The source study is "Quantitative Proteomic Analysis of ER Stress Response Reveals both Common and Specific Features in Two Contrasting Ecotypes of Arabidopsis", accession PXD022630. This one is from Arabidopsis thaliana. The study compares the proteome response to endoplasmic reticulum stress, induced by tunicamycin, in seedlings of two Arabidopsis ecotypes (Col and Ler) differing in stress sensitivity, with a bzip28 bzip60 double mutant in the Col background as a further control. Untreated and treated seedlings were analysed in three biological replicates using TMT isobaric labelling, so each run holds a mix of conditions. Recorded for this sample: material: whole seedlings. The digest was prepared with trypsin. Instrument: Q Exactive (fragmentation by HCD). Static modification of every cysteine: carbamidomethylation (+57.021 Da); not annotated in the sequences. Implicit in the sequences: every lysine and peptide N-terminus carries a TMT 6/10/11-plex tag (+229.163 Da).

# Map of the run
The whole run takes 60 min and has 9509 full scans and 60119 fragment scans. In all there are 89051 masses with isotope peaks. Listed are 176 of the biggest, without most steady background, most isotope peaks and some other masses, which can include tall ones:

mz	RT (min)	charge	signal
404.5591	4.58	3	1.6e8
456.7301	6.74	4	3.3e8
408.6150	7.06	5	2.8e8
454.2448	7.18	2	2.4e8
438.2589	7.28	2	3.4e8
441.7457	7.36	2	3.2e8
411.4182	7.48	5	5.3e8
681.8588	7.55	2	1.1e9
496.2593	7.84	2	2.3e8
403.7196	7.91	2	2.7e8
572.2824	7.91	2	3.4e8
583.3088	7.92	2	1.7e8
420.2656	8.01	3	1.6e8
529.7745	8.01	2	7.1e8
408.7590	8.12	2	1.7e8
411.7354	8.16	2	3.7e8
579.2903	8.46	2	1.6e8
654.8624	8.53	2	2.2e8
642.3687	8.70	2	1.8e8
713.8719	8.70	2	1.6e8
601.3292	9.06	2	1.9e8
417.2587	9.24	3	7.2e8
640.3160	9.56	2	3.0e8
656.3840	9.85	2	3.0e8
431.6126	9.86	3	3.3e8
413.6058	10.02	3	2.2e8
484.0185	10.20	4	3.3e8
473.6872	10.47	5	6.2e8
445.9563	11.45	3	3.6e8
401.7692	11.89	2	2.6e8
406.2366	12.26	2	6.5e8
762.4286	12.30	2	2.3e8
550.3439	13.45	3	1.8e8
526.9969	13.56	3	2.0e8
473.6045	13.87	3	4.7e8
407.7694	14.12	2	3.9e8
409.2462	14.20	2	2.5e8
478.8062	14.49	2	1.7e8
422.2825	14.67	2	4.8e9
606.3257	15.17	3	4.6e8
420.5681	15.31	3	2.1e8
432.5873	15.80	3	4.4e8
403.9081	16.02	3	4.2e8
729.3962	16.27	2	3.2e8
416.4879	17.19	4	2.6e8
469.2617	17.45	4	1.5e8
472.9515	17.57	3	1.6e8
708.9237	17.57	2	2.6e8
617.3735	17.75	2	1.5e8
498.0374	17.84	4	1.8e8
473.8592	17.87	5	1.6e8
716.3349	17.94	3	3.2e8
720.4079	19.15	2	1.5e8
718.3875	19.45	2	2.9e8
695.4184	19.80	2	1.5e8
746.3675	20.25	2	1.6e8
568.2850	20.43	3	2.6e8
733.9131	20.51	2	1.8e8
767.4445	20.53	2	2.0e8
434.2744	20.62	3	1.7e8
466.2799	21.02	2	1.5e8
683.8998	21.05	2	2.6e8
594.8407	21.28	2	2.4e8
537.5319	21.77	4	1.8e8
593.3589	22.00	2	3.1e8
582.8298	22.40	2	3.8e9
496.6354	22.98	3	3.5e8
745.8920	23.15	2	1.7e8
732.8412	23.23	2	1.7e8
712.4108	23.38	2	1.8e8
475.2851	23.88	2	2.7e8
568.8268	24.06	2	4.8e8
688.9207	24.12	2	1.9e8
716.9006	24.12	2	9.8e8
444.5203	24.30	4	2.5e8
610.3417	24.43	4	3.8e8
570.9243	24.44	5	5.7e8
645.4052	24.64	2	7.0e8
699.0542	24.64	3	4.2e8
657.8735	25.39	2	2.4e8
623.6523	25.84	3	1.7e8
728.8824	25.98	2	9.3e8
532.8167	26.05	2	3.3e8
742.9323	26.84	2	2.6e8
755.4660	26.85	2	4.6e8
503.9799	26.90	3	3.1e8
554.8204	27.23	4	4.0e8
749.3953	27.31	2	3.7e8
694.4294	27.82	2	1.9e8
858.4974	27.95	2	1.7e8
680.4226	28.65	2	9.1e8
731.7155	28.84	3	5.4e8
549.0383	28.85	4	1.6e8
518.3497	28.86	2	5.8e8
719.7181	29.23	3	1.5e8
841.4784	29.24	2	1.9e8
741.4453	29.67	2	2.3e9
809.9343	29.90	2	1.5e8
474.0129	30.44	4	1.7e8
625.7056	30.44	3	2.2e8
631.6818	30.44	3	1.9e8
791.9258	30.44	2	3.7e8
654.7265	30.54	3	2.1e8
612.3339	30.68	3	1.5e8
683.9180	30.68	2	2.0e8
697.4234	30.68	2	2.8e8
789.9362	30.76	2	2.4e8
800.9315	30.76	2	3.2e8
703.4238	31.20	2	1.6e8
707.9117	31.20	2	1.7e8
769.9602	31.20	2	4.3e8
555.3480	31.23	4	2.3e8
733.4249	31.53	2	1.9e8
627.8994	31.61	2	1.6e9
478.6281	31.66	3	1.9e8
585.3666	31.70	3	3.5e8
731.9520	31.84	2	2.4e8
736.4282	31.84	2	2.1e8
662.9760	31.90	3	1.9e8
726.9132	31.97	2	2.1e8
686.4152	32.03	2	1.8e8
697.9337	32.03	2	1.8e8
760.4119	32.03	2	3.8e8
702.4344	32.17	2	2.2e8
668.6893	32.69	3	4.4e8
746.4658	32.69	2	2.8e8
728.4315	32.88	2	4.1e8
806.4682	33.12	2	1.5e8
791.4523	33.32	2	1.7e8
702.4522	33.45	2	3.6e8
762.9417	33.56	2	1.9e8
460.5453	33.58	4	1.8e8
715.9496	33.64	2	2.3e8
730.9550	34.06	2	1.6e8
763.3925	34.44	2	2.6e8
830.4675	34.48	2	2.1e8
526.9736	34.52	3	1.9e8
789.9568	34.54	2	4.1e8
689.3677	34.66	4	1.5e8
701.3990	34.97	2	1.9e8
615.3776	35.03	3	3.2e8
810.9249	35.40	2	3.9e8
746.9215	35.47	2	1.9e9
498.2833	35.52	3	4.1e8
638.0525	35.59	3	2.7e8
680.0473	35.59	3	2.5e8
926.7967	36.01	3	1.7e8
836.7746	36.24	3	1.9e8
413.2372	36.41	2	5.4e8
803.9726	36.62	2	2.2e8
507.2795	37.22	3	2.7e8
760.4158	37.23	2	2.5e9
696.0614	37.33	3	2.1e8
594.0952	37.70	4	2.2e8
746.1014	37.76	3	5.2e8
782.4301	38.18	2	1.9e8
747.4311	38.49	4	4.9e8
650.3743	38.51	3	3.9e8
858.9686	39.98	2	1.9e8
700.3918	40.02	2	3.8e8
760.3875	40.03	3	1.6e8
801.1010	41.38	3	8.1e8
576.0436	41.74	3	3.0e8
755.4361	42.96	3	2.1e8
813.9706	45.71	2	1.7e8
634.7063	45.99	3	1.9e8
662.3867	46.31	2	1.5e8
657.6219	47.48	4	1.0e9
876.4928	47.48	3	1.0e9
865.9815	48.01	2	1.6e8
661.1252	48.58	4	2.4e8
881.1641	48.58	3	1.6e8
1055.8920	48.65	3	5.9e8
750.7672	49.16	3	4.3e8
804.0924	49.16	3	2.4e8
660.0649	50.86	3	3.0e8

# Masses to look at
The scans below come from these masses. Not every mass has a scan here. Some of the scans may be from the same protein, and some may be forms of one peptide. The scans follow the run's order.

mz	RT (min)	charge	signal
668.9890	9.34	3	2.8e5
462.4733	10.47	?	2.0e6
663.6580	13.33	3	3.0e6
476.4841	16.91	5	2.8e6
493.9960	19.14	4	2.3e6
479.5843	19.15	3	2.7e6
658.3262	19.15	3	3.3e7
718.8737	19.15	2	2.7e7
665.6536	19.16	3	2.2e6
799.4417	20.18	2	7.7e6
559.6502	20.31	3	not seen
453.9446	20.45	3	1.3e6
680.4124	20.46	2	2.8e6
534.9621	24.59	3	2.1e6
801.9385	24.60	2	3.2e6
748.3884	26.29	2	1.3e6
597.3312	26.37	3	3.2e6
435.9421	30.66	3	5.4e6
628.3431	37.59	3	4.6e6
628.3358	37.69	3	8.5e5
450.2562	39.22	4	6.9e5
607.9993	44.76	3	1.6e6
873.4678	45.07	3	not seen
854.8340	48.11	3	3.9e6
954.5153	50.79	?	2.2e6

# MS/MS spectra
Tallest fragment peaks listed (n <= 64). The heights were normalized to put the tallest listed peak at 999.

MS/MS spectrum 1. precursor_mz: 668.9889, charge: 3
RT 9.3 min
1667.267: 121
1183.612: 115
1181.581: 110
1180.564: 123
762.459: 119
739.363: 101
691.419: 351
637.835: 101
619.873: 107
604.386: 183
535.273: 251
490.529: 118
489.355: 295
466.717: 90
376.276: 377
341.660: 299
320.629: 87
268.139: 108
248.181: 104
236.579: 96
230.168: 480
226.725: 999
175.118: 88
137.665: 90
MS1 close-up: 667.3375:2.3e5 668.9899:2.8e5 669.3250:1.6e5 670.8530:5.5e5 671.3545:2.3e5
Rank 1: M(ox)SAM(ox)SSASDNASDLK
Confidence: 90%
Source protein: ATP synthase gamma chain 1, chloroplastic (ATPC1, Q01908)
Ions assigned: {"230.168": "cleaved tag", "376.276": "y1", "489.355": "y2", "535.273": "b3", "604.386": "y3", "691.419": "y4", "762.459": "y5"}

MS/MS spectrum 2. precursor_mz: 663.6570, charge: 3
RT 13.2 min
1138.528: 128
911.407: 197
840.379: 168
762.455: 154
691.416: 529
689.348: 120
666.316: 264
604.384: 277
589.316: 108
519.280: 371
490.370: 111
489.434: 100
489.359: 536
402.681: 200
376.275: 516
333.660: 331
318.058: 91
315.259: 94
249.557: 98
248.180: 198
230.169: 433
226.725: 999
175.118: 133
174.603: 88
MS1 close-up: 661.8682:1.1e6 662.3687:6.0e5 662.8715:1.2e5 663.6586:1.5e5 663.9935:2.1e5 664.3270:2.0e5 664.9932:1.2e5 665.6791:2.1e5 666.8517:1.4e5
Compared with scan 1, this peptide measures about 16.00 Da lighter. Shared peaks include that scan's y1, y2, y3, y4 and y5. Shifted by that mass: that scan's b3 to 519.280.
Rank 1: MSAM(ox)SSASDNASDLK
Confidence: 95%
Source protein: ATP synthase gamma chain 1, chloroplastic (ATPC1, Q01908)
Ions assigned: {"230.169": "cleaved tag", "376.275": "y1", "489.359": "y2", "490.370": "y2 isotope", "519.280": "b3", "604.384": "y3", "666.316": "b4", "689.348": "b5-CH4SO", "691.416": "y4", "762.455": "y5", "840.379": "b6", "911.407": "b7"}

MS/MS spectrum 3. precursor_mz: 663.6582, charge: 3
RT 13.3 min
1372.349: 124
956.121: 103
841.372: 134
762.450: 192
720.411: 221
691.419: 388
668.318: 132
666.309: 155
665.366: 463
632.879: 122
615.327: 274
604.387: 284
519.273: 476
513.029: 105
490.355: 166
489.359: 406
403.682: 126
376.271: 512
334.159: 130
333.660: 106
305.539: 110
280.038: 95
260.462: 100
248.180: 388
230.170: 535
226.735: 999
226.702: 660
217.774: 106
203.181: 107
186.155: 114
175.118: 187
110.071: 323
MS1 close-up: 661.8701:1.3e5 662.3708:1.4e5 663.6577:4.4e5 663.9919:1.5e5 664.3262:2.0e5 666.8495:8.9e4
Same precursor as scan 2 and at about the same time. The peaks in common include scan 2's b3, b4, y1, y2, y3, y4 and y5.
Rank 1: MSAM(ox)SSASDNASDLK
Confidence: 95%
Source protein: ATP synthase gamma chain 1, chloroplastic (ATPC1, Q01908)
Ions assigned: {"230.170": "cleaved tag", "376.271": "y1", "489.359": "y2", "490.355": "y2 isotope", "519.273": "b3", "604.387": "y3", "666.309": "b4", "691.419": "y4", "762.450": "y5"}

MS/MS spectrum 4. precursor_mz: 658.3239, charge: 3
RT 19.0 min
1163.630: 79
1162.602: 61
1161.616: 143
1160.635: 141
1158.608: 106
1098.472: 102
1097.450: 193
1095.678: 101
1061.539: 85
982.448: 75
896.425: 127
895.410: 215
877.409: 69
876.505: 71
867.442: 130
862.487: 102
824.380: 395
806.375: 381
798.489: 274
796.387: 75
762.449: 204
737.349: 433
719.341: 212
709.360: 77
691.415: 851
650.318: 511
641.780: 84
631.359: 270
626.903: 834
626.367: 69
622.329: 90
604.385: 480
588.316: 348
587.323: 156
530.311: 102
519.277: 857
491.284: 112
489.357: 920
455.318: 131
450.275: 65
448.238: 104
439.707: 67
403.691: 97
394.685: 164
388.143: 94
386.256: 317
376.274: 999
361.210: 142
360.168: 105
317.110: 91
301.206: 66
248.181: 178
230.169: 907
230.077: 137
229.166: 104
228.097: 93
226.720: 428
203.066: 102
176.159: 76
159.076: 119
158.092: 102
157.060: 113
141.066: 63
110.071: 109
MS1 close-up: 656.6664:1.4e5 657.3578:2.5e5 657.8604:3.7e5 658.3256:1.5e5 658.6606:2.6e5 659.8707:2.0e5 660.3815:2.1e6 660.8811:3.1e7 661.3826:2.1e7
Relative to scan 2, this peptide measures about 16.00 Da lighter. Recurring here: scan 2's b3, y1, y2, y3, y4 and y5. Moved by the same mass: scan 2's b4 to 650.318, b6 to 824.380, b7 to 895.410.
Rank 1: MSAMSSASDNASDLK
Confidence: 99%
Source protein: ATP synthase gamma chain 1, chloroplastic (ATPC1, Q01908)
Ions assigned: {"141.066": "internal SA-H2O", "159.076": "internal SA", "203.066": "internal SD", "230.077": "internal DN", "230.169": "cleaved tag", "317.110": "internal SDN", "361.210": "b1", "376.274": "y1", "388.143": "internal ASDN", "448.238": "b2", "489.357": "y2", "491.284": "a3", "519.277": "b3", "604.385": "y3", "622.329": "a4", "650.318": "b4", "691.415": "y4", "709.360": "a5", "719.341": "b5-H2O", "737.349": "b5", "762.449": "y5", "796.387": "a6", "806.375": "b6-H2O", "824.380": "b6", "877.409": "b7-H2O", "895.410": "b7", "896.425": "b7 isotope", "982.448": "b8"}

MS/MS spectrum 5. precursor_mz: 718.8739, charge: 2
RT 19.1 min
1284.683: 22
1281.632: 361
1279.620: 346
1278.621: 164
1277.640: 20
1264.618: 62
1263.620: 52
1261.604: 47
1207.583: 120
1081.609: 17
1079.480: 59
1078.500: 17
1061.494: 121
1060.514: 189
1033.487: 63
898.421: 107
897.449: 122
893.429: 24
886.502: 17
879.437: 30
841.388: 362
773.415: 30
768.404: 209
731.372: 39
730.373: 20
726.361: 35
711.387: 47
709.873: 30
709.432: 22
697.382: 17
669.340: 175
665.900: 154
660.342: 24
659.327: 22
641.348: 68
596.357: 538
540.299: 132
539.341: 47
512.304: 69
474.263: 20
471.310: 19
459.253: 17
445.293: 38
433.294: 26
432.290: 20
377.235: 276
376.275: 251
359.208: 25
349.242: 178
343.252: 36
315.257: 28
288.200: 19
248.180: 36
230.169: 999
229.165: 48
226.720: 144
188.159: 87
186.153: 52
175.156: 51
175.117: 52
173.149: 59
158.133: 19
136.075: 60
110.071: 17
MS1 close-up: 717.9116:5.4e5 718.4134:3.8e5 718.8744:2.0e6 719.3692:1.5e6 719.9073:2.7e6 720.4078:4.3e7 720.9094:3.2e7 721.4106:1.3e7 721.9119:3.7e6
Rank 1: FYEGDGYK
Confidence: 99%
Source protein: V-type proton ATPase subunit a2 (VHA-a2, Q9SJT7) (or a close relative)
Ions assigned: {"136.075": "immonium Y", "230.169": "cleaved tag", "349.242": "a1", "376.275": "y1", "377.235": "b1", "512.304": "a2", "539.341": "y2", "540.299": "b2", "596.357": "y3", "641.348": "a3", "669.340": "b3", "709.873": "p-H2O(2+)", "711.387": "y4", "726.361": "b4", "768.404": "y5", "841.388": "b5", "879.437": "y6-H2O", "897.449": "y6", "898.421": "b6", "1060.514": "y7"}

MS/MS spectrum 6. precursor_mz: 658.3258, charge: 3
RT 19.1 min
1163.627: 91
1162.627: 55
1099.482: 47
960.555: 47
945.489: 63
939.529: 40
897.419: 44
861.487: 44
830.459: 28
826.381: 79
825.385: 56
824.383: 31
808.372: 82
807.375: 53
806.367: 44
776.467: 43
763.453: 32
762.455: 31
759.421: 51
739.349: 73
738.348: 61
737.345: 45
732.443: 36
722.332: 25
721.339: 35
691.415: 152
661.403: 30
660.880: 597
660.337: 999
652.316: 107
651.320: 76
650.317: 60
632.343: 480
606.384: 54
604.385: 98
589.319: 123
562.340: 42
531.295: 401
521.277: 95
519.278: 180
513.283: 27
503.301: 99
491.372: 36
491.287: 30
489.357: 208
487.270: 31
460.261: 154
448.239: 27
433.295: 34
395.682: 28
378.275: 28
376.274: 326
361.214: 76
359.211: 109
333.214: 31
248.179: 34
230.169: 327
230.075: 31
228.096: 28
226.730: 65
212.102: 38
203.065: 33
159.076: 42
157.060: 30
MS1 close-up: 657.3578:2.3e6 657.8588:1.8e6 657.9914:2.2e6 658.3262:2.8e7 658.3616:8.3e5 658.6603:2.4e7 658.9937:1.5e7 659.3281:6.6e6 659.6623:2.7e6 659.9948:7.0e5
Same precursor as scan 4 and at about the same time. The peaks in common include that scan's b4, b5, b6, y1, y2, y3, y4 and y5.
Rank 1: MSAMSSASDNASDLK
Confidence: 99%
Source protein: ATP synthase gamma chain 1, chloroplastic (ATPC1, Q01908)
Ions assigned: {"230.169": "cleaved tag", "333.214": "a1", "361.214": "b1", "376.274": "y1", "448.239": "b2", "489.357": "y2", "491.287": "a3", "519.278": "b3", "604.385": "y3", "650.317": "b4", "652.316": "p-H2O(3+)", "691.415": "y4", "737.345": "b5", "762.455": "y5", "806.367": "b6-H2O", "824.383": "b6"}

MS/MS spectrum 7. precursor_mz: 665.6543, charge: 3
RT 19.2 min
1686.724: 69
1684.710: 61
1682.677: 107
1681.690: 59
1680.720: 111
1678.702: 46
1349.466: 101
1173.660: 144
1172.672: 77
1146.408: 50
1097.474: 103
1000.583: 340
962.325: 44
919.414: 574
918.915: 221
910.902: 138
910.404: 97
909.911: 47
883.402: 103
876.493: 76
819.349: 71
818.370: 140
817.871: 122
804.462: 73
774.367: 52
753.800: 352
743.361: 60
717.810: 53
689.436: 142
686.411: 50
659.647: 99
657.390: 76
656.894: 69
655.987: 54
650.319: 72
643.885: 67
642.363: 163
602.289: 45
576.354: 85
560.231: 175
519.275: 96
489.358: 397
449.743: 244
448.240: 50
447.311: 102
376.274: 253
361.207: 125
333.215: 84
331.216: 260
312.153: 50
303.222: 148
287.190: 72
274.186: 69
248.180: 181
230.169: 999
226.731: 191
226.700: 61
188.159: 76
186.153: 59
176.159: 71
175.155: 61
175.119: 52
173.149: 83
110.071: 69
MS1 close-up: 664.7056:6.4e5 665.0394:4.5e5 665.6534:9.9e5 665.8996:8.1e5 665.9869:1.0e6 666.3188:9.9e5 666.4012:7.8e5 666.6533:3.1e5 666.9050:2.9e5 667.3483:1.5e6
Against scan 6, this peptide measures about 21.99 Da heavier. The peaks in common include that scan's b1, b2, b3, b4, y1 and y2.
Rank 1: MSAMSSASDNASDLK and a sodium ion in place of a proton (+21.982 Da), position not fixed by the fragments
Confidence: 90%
Source protein: ATP synthase gamma chain 1, chloroplastic (ATPC1, Q01908)
Ions assigned: {"230.169": "cleaved tag", "333.215": "a1", "361.207": "b1", "376.274": "y1", "448.240": "b2", "489.358": "y2", "519.275": "b3", "650.319": "b4", "659.647": "p-H2O(3+)", "774.367": "y13(2+)", "817.871": "y14(2+)", "818.370": "y14(2+) isotope", "876.493": "y6"}

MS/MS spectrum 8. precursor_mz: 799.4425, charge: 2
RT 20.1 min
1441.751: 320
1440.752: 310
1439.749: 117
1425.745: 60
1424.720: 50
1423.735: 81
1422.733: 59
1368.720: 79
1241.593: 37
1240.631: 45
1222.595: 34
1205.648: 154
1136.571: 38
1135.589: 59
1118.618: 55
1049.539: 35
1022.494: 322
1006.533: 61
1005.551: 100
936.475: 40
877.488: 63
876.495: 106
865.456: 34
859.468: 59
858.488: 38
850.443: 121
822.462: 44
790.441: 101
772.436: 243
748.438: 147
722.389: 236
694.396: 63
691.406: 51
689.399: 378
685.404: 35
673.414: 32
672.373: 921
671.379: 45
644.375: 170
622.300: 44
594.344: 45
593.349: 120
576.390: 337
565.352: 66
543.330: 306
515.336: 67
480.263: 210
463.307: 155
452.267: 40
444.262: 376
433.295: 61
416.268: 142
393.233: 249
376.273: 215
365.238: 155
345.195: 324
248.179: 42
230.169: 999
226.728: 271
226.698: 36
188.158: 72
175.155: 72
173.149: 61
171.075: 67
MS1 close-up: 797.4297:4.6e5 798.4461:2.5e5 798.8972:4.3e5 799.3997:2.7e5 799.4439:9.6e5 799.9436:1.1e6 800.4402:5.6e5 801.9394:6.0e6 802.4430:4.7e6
Rank 1: YSLEQGDLSK
Confidence: 99%
Source protein: Oxysterol-binding protein-related protein 3C (ORP3C, Q93Y40)
Ions assigned: {"230.169": "cleaved tag", "365.238": "a1", "376.273": "y1", "393.233": "b1", "452.267": "a2", "463.307": "y2", "480.263": "b2", "565.352": "a3", "576.390": "y3", "593.349": "b3", "594.344": "b3 isotope", "673.414": "y4-H2O", "691.406": "y4", "694.396": "a4", "722.389": "b4", "748.438": "y5", "790.441": "p-H2O(2+)", "822.462": "a5", "850.443": "b5", "858.488": "y6-H2O", "859.468": "y6-NH3", "876.495": "y6", "877.488": "y6 isotope", "1005.551": "y7", "1022.494": "b7", "1118.618": "y8", "1135.589": "b8", "1205.648": "y9", "1222.595": "b9"}

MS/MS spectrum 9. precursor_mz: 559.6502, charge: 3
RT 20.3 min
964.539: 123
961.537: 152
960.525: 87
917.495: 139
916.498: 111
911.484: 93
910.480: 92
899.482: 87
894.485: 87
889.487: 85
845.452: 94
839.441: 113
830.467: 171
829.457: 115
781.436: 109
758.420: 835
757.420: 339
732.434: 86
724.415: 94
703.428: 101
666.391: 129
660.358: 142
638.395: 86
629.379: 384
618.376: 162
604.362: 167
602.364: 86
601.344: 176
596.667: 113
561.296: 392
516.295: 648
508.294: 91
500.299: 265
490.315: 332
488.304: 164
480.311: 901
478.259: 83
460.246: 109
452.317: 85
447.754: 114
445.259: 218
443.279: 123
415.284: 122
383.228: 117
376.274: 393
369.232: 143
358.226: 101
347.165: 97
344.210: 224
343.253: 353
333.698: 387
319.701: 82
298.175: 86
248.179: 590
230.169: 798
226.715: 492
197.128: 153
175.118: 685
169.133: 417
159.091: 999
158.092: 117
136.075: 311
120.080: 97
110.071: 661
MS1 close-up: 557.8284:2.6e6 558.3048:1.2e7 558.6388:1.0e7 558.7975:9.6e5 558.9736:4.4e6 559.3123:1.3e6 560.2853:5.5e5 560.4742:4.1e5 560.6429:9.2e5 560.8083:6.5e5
Rank 1: LHWVEYQNK selected as M+2
Confidence: 99%
Source protein: V-type proton ATPase subunit a2 (VHA-a2, Q9SJT7)
Ions assigned: {"110.071": "immonium H", "136.075": "immonium Y", "159.091": "immonium W", "230.169": "cleaved tag", "333.698": "b3(2+)", "343.253": "b1", "376.274": "y1", "383.228": "b4(2+)", "447.754": "b5(2+)", "452.317": "a2", "480.311": "b2", "490.315": "y2", "601.344": "y3-NH3", "618.376": "y3", "638.395": "a3", "666.391": "b3", "781.436": "y4", "910.480": "y5", "911.484": "y5 isotope"}

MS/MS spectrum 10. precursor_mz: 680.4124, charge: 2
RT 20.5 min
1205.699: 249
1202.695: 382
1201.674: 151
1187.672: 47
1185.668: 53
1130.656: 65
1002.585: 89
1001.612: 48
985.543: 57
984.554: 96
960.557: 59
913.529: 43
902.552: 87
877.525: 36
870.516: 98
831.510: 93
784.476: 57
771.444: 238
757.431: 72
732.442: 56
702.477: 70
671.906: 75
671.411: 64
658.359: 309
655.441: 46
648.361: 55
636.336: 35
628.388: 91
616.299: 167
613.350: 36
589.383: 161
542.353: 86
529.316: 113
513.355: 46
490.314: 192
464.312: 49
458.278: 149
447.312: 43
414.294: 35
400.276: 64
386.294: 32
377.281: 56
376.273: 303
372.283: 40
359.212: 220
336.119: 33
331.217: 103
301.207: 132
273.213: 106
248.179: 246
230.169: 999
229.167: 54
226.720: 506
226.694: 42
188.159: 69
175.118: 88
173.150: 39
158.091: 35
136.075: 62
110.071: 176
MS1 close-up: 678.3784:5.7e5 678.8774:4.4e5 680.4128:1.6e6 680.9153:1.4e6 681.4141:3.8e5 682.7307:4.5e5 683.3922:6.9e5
Rank 1: EVAEIVNK
Confidence: 99%
Source protein: Trihelix transcription factor ASIL1 (ASIL1, Q9SYG2)
Ions assigned: {"230.169": "cleaved tag", "331.217": "a1", "359.212": "b1", "376.273": "y1", "377.281": "y1 isotope", "458.278": "b2", "490.314": "y2", "529.316": "b3", "589.383": "y3", "658.359": "b4", "671.411": "p-H2O(2+)", "671.906": "p-NH3(2+)", "702.477": "y4", "771.444": "b5", "831.510": "y5", "870.516": "b6", "902.552": "y6", "984.554": "b7", "985.543": "b7 isotope", "1001.612": "y7"}

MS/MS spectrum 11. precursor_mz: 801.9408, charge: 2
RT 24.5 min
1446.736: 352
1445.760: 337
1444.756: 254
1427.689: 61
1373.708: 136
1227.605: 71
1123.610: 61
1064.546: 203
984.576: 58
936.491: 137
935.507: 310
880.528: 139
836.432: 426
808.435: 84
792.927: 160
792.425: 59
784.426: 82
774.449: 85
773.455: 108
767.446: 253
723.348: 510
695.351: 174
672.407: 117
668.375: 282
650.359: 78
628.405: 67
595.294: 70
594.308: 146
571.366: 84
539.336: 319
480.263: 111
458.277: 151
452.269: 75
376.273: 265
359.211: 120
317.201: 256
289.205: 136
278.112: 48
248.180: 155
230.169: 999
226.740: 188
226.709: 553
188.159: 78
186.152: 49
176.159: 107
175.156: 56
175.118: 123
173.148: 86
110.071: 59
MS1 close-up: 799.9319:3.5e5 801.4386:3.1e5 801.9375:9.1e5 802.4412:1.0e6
Rank 1: SYNELVEYK
Confidence: 99%
Source protein: V-type proton ATPase subunit a2 (VHA-a2, Q9SJT7)
Ions assigned: {"230.169": "cleaved tag", "278.112": "internal YN", "289.205": "a1", "317.201": "b1", "376.273": "y1", "452.269": "a2", "480.263": "b2", "539.336": "y2", "594.308": "b3", "650.359": "y3-H2O", "668.375": "y3", "695.351": "a4", "723.348": "b4", "767.446": "y4", "792.927": "p-H2O(2+)", "808.435": "a5", "836.432": "b5", "880.528": "y5", "935.507": "b6", "1064.546": "b7", "1123.610": "y7", "1227.605": "b8"}

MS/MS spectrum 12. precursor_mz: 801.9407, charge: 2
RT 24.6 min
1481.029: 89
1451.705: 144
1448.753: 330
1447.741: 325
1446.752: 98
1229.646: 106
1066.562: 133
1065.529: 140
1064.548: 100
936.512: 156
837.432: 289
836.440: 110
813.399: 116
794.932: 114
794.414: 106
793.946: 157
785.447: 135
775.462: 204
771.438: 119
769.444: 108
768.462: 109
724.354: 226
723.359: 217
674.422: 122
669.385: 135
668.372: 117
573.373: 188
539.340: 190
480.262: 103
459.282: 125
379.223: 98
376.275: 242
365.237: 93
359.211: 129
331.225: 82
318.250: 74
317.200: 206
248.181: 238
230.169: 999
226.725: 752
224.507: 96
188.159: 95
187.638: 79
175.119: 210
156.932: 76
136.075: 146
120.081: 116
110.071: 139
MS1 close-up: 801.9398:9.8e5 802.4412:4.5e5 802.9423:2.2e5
Same precursor as scan 11 and at about the same time. The peaks in common include that scan's b1, b2, b4, b5, b7, y1, y2 and y3.
Rank 1: SYNELVEYK
Confidence: 99%
Source protein: V-type proton ATPase subunit a2 (VHA-a2, Q9SJT7)
Ions assigned: {"136.075": "immonium Y", "230.169": "cleaved tag", "317.200": "b1", "376.275": "y1", "480.262": "b2", "539.340": "y2", "668.372": "y3", "723.359": "b4", "836.440": "b5", "1064.548": "b7"}

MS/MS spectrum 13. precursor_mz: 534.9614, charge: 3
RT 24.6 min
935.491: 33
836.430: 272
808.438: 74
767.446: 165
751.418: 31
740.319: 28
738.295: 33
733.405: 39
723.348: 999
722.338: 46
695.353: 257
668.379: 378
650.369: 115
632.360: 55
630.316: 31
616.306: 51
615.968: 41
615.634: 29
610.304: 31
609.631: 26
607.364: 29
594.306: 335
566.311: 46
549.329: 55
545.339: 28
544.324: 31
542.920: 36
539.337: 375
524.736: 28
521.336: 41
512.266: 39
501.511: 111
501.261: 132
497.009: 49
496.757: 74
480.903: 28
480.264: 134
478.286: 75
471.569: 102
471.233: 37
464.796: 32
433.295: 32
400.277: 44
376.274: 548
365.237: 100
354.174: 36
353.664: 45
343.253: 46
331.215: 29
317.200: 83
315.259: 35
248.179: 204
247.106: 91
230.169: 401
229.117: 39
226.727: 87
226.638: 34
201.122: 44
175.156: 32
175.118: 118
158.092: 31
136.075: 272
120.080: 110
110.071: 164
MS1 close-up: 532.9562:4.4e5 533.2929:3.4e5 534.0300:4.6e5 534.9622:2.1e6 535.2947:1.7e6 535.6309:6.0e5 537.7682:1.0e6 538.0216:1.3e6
The same neutral mass as scan 12, in a different charge state and at about the same time. Recurring here: scan 12's b1, b2, b4, b5, y1, y2 and y3.
Rank 1: SYNELVEYK
Confidence: 99%
Source protein: V-type proton ATPase subunit a2 (VHA-a2, Q9SJT7)
Ions assigned: {"136.075": "immonium Y", "201.122": "internal VE-CO", "229.117": "internal VE", "230.169": "cleaved tag", "317.200": "b1", "376.274": "y1", "480.264": "b2", "539.337": "y2", "566.311": "a3", "594.306": "b3", "650.369": "y3-H2O", "668.379": "y3", "695.353": "a4", "723.348": "b4", "767.446": "y4", "808.438": "a5", "836.430": "b5", "935.491": "b6"}

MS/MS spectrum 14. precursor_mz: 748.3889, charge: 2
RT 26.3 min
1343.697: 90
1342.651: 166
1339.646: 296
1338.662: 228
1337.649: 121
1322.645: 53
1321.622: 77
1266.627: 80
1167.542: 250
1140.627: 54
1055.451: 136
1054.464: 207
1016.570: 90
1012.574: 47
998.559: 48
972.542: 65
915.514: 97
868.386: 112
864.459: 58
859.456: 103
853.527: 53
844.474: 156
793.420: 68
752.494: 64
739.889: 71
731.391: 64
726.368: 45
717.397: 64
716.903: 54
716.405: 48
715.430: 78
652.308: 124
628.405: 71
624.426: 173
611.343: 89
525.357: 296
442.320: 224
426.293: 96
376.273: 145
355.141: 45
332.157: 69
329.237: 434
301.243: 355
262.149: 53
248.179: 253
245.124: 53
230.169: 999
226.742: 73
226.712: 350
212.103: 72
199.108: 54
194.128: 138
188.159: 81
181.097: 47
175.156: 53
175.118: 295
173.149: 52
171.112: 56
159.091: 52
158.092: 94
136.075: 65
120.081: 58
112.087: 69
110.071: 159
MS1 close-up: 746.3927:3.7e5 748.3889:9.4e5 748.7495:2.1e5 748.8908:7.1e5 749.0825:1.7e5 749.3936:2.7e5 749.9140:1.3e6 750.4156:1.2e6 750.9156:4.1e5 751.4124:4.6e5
Rank 1: VIWSEATMSSR
Confidence: 99%
Source protein: Serine racemase (SR, Q2PGG3)
Ions assigned: {"112.087": "immonium R-NH3", "158.092": "y1-NH3", "159.091": "immonium W", "175.118": "y1", "230.169": "cleaved tag", "245.124": "y2-NH3", "262.149": "y2", "301.243": "a1", "329.237": "b1", "332.157": "y3-NH3", "442.320": "b2", "628.405": "b3", "652.308": "y6", "715.430": "b4", "739.889": "p-NH3(2+)", "844.474": "b5", "868.386": "y8", "915.514": "b6", "998.559": "b7-H2O", "1016.570": "b7", "1054.464": "y9", "1055.451": "y9 isotope", "1167.542": "y10"}

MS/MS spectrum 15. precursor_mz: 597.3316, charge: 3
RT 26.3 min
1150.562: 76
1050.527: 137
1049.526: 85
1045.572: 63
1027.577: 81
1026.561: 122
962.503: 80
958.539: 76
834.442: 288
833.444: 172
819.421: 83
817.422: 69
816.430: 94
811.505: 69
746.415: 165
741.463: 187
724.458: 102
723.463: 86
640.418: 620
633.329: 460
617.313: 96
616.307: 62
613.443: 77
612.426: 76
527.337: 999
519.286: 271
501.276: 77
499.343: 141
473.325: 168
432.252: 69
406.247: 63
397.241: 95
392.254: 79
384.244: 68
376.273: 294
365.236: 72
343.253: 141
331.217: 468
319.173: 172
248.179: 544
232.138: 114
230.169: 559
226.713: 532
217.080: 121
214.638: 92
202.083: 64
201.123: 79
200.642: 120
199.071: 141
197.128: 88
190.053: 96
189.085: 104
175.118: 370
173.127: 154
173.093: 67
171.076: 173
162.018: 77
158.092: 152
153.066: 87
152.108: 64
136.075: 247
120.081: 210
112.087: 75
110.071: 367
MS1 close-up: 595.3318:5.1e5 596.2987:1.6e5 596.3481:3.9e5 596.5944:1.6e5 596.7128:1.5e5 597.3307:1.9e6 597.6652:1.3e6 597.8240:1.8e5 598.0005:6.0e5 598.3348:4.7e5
Rank 1: TPVLTSESLNSISGR
Confidence: 99%
Source protein: Serine racemase (SR, Q2PGG3)
Ions assigned: {"112.087": "immonium R-NH3", "158.092": "y1-NH3", "171.076": "internal TS-H2O", "173.127": "internal SL-CO", "175.118": "y1", "189.085": "internal TS", "197.128": "internal PV", "199.071": "internal SE-H2O", "201.123": "internal SL", "202.083": "internal NS", "217.080": "internal SE", "230.169": "cleaved tag", "232.138": "y2", "319.173": "y3", "331.217": "b1", "432.252": "y4", "499.343": "a3", "501.276": "y5-H2O", "519.286": "y5", "527.337": "b3", "612.426": "a4", "616.307": "y6-NH3", "633.329": "y6", "640.418": "b4", "723.463": "b5-H2O", "741.463": "b5", "746.415": "y7", "816.430": "y8-NH3", "817.422": "y8-NH3 isotope", "833.444": "y8", "962.503": "y9", "1026.561": "b8-H2O", "1027.577": "b8-H2O isotope", "1049.526": "y10", "1150.562": "y11"}

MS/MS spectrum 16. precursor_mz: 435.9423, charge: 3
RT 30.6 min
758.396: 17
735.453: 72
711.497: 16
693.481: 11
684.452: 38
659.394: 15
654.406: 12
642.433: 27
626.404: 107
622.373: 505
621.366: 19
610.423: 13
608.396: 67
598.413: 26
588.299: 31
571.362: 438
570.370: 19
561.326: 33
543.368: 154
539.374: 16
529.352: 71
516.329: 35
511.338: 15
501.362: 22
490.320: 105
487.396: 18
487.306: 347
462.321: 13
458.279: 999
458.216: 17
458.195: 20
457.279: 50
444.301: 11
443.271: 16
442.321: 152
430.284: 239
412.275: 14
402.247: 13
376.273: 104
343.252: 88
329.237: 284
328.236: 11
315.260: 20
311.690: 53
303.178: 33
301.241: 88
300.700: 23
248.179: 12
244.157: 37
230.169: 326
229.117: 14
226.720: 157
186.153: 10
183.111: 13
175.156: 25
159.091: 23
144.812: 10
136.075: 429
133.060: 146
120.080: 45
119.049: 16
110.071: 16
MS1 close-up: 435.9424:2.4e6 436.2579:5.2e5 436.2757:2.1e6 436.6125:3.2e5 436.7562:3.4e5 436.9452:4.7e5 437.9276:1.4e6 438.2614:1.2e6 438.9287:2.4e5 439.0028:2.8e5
Rank 1: VELLYT(-h2o)K
Confidence: 80%
Close rivals: VEILYT(-h2o)K (5%)
Source protein: ATP synthase gamma chain 1, chloroplastic (ATPC1, Q01908) (or a close relative)
Ions assigned (first sequence): {"136.075": "immonium Y", "230.169": "cleaved tag", "301.241": "a1", "303.178": "y3-NH3(2+)", "311.690": "y3(2+)", "329.237": "b1", "376.273": "y1", "430.284": "a2", "458.279": "b2", "543.368": "a3", "571.362": "b3", "622.373": "y3", "684.452": "b4", "735.453": "y4"}

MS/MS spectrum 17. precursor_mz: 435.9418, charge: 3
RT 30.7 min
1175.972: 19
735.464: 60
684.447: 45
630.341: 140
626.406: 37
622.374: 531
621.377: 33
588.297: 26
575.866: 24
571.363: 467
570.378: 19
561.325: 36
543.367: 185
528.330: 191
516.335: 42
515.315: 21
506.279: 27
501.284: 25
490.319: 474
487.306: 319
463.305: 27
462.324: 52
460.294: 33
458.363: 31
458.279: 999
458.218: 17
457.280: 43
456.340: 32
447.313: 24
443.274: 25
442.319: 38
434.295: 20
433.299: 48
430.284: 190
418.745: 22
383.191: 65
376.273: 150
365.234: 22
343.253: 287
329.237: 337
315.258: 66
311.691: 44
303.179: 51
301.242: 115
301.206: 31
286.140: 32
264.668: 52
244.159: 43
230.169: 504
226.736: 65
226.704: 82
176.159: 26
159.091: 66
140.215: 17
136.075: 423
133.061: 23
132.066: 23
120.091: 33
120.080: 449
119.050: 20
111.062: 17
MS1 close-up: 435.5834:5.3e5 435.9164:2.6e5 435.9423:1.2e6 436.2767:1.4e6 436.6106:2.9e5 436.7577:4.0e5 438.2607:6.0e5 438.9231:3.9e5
Rank 1: VELLYT(-h2o)K
Confidence: 75%
Close rivals: VEILYT(-h2o)K (5%)
Source protein: ATP synthase gamma chain 1, chloroplastic (ATPC1, Q01908) (or a close relative), if the peptide is right
Ions assigned (first sequence): {"136.075": "immonium Y", "230.169": "cleaved tag", "301.242": "a1", "303.179": "y3-NH3(2+)", "311.691": "y3(2+)", "329.237": "b1", "376.273": "y1", "458.279": "b2", "543.367": "a3", "571.363": "b3", "622.374": "y3", "684.447": "b4", "735.464": "y4"}

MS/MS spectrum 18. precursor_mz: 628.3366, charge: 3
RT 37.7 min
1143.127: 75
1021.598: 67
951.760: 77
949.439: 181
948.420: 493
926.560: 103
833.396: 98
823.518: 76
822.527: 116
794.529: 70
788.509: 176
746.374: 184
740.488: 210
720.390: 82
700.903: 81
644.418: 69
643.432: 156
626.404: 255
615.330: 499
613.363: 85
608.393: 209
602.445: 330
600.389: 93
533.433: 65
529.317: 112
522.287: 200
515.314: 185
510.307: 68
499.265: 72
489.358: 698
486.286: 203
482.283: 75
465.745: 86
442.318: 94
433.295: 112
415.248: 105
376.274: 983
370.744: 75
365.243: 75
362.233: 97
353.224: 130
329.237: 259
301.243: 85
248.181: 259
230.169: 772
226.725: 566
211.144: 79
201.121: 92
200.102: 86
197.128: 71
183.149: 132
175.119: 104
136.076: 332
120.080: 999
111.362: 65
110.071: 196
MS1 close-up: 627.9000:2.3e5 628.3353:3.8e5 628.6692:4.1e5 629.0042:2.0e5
Rank 1: NAAEMSDFGELLK
Confidence: 99%
Source protein: GH18 domain-containing protein (AXX17_At4g23230, A0A178USZ1)
Ions assigned: {"120.080": "immonium F", "230.169": "cleaved tag", "376.274": "y1", "415.248": "b2", "486.286": "b3", "489.358": "y2", "602.445": "y3", "615.330": "b4", "746.374": "b5", "788.509": "y5", "833.396": "b6", "948.420": "b7", "949.439": "b7 isotope"}

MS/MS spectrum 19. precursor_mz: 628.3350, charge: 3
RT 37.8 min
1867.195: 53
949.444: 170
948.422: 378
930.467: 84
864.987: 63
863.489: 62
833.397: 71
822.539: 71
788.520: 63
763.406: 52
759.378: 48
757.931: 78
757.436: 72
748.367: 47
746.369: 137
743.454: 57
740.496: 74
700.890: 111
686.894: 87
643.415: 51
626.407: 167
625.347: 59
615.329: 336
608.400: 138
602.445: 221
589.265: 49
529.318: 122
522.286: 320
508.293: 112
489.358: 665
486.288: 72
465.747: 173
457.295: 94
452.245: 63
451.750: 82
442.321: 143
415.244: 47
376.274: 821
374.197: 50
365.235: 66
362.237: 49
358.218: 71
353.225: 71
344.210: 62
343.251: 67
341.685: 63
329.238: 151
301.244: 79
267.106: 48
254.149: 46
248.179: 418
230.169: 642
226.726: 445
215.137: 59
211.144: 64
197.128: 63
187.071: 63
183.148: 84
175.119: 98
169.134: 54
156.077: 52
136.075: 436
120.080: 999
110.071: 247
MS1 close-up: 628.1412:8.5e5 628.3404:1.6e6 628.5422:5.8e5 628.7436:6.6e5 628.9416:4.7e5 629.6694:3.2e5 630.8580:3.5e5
The same precursor as scan 18 and at about the same time. Shared peaks include scan 18's b4, b5, b6, b7, y1, y2, y3 and y5.
Rank 1: NAAEMSDFGELLK
Confidence: 99%
Source protein: GH18 domain-containing protein (AXX17_At4g23230, A0A178USZ1)
Ions assigned: {"120.080": "immonium F", "230.169": "cleaved tag", "344.210": "b1", "376.274": "y1", "415.244": "b2", "486.288": "b3", "489.358": "y2", "602.445": "y3", "615.329": "b4", "746.369": "b5", "788.520": "y5", "833.397": "b6", "948.422": "b7"}

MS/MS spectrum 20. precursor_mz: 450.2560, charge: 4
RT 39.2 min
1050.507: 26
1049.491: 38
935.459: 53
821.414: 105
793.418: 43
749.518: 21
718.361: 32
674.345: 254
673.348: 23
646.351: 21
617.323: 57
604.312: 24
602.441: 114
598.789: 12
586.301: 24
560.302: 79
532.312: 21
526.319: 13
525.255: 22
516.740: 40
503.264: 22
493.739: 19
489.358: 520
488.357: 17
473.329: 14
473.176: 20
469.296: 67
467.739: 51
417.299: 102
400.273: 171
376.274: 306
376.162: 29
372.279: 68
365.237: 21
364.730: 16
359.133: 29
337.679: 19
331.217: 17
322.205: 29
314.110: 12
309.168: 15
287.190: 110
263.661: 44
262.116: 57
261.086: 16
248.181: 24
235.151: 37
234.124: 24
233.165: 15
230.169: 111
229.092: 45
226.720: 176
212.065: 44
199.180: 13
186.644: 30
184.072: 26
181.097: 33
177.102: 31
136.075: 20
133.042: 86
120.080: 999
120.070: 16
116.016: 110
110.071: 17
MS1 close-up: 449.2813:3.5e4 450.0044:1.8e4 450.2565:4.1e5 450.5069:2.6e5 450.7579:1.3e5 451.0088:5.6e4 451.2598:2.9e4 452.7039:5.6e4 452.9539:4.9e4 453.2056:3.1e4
Rank 1: GLCGGFNNFIIK
Confidence: 99%
Source protein: ATP synthase gamma chain 1, chloroplastic (ATPC1, Q01908)
Ions assigned: {"120.080": "immonium F", "133.042": "immonium C(cam)", "229.092": "internal NN", "230.169": "cleaved tag", "234.124": "internal FN-CO", "262.116": "internal FN", "287.190": "b1", "372.279": "a2", "376.162": "internal FNN", "376.274": "y1", "400.273": "b2", "489.358": "y2", "532.312": "a3", "560.302": "b3", "602.441": "y3", "617.323": "b4", "646.351": "a5", "674.345": "b5", "749.518": "y4", "793.418": "a6", "821.414": "b6", "935.459": "b7", "1049.491": "b8", "1050.507": "b8 isotope"}

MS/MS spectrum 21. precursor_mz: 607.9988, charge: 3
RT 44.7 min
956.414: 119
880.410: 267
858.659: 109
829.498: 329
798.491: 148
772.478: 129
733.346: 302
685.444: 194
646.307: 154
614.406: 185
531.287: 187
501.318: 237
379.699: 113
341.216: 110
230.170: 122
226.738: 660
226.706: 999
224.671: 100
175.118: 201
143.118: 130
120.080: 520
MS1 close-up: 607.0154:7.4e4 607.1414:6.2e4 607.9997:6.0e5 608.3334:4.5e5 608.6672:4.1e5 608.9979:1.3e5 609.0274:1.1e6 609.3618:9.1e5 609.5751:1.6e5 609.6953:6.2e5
Rank 1: LGTLASGIFSDIQDR
Confidence: 99%
Source protein: Probable ADP-ribosylation factor GTPase-activating protein AGD8 (AGD8, Q8H100)
Ions assigned: {"120.080": "immonium F", "175.118": "y1", "230.170": "cleaved tag", "501.318": "b3", "531.287": "y4", "614.406": "b4", "646.307": "y5", "685.444": "b5", "733.346": "y6", "772.478": "b6", "829.498": "b7", "880.410": "y7"}

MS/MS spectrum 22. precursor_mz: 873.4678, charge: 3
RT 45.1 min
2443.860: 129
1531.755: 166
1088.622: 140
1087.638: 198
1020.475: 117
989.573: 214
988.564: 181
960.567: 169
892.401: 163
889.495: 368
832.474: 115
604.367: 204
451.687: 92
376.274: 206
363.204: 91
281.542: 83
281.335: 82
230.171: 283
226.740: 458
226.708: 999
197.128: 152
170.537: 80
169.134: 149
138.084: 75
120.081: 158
Rank 1: GFGILDGVVPVTTIQNSEGSSVGR
Confidence: 90%
Source protein: DNA repair endonuclease UVH1 (UVH1, Q9LKI5)
Ions assigned: {"120.081": "immonium F", "230.171": "cleaved tag", "604.367": "b4", "832.474": "b6", "889.495": "b7", "892.401": "y9", "960.567": "a8", "988.564": "b8", "989.573": "b8 isotope", "1020.475": "y10", "1087.638": "b9", "1531.755": "y15"}

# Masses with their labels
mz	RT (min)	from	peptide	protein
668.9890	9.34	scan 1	M(ox)SAM(ox)SSASDNASDLK	ATPC1
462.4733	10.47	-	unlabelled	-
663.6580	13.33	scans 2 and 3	MSAM(ox)SSASDNASDLK	ATPC1
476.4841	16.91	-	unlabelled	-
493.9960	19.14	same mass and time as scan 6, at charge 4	MSAMSSASDNASDLK	ATPC1
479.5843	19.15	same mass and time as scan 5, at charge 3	FYEGDGYK	VHA-a2 (or a close relative)
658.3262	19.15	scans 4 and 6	MSAMSSASDNASDLK	ATPC1
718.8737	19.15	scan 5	FYEGDGYK	VHA-a2 (or a close relative)
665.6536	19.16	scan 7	MSAMSSASDNASDLK plus a sodium ion in place of a proton (+21.982 Da), site not determined	ATPC1
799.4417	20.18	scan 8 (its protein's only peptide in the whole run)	YSLEQGDLSK	ORP3C (rests on one peptide)
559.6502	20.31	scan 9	LHWVEYQNK selected as M+2	VHA-a2
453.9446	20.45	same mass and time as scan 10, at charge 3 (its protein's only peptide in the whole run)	EVAEIVNK	ASIL1 (rests on one peptide)
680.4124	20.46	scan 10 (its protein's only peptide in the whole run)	EVAEIVNK	ASIL1 (rests on one peptide)
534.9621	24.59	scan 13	SYNELVEYK	VHA-a2
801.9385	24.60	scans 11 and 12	SYNELVEYK	VHA-a2
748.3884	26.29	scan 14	VIWSEATMSSR	SR
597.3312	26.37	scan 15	TPVLTSESLNSISGR	SR
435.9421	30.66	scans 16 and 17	VELLYT(-h2o)K (I or L uncertain)	ATPC1 (or a close relative)
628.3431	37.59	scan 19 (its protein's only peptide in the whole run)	NAAEMSDFGELLK	GH18 domain-containing protein (A0A178USZ1) (rests on one peptide)
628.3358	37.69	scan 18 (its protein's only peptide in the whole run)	NAAEMSDFGELLK	GH18 domain-containing protein (A0A178USZ1) (rests on one peptide)
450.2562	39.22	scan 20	GLCGGFNNFIIK	ATPC1
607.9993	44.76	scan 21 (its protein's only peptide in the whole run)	LGTLASGIFSDIQDR	AGD8 (rests on one peptide)
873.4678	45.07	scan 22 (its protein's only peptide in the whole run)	GFGILDGVVPVTTIQNSEGSSVGR	UVH1 (rests on one peptide)
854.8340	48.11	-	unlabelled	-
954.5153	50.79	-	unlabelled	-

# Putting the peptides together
- Scans 1, 2, 3, 4, 6, 7, 16 and 20: 3 peptides of ATP synthase gamma chain 1, chloroplastic (ATPC1, Q01908). These scans cover residues 137-148, 219-225 and 329-343 of its 373 residues. 1 of the peptides could also come from a close relative. Scan 17 may belong here too.
- Scans 5, 9, 11, 12 and 13: 3 peptides of V-type proton ATPase subunit a2 (VHA-a2, Q9SJT7). These scans cover residues 131-139 and 791-807 of its 821 residues. 1 of the peptides could also come from a close relative.
- Scans 14 and 15: 2 peptides of Serine racemase (SR, Q2PGG3). These scans cover residues 29-43 and 125-135 of its 331 residues.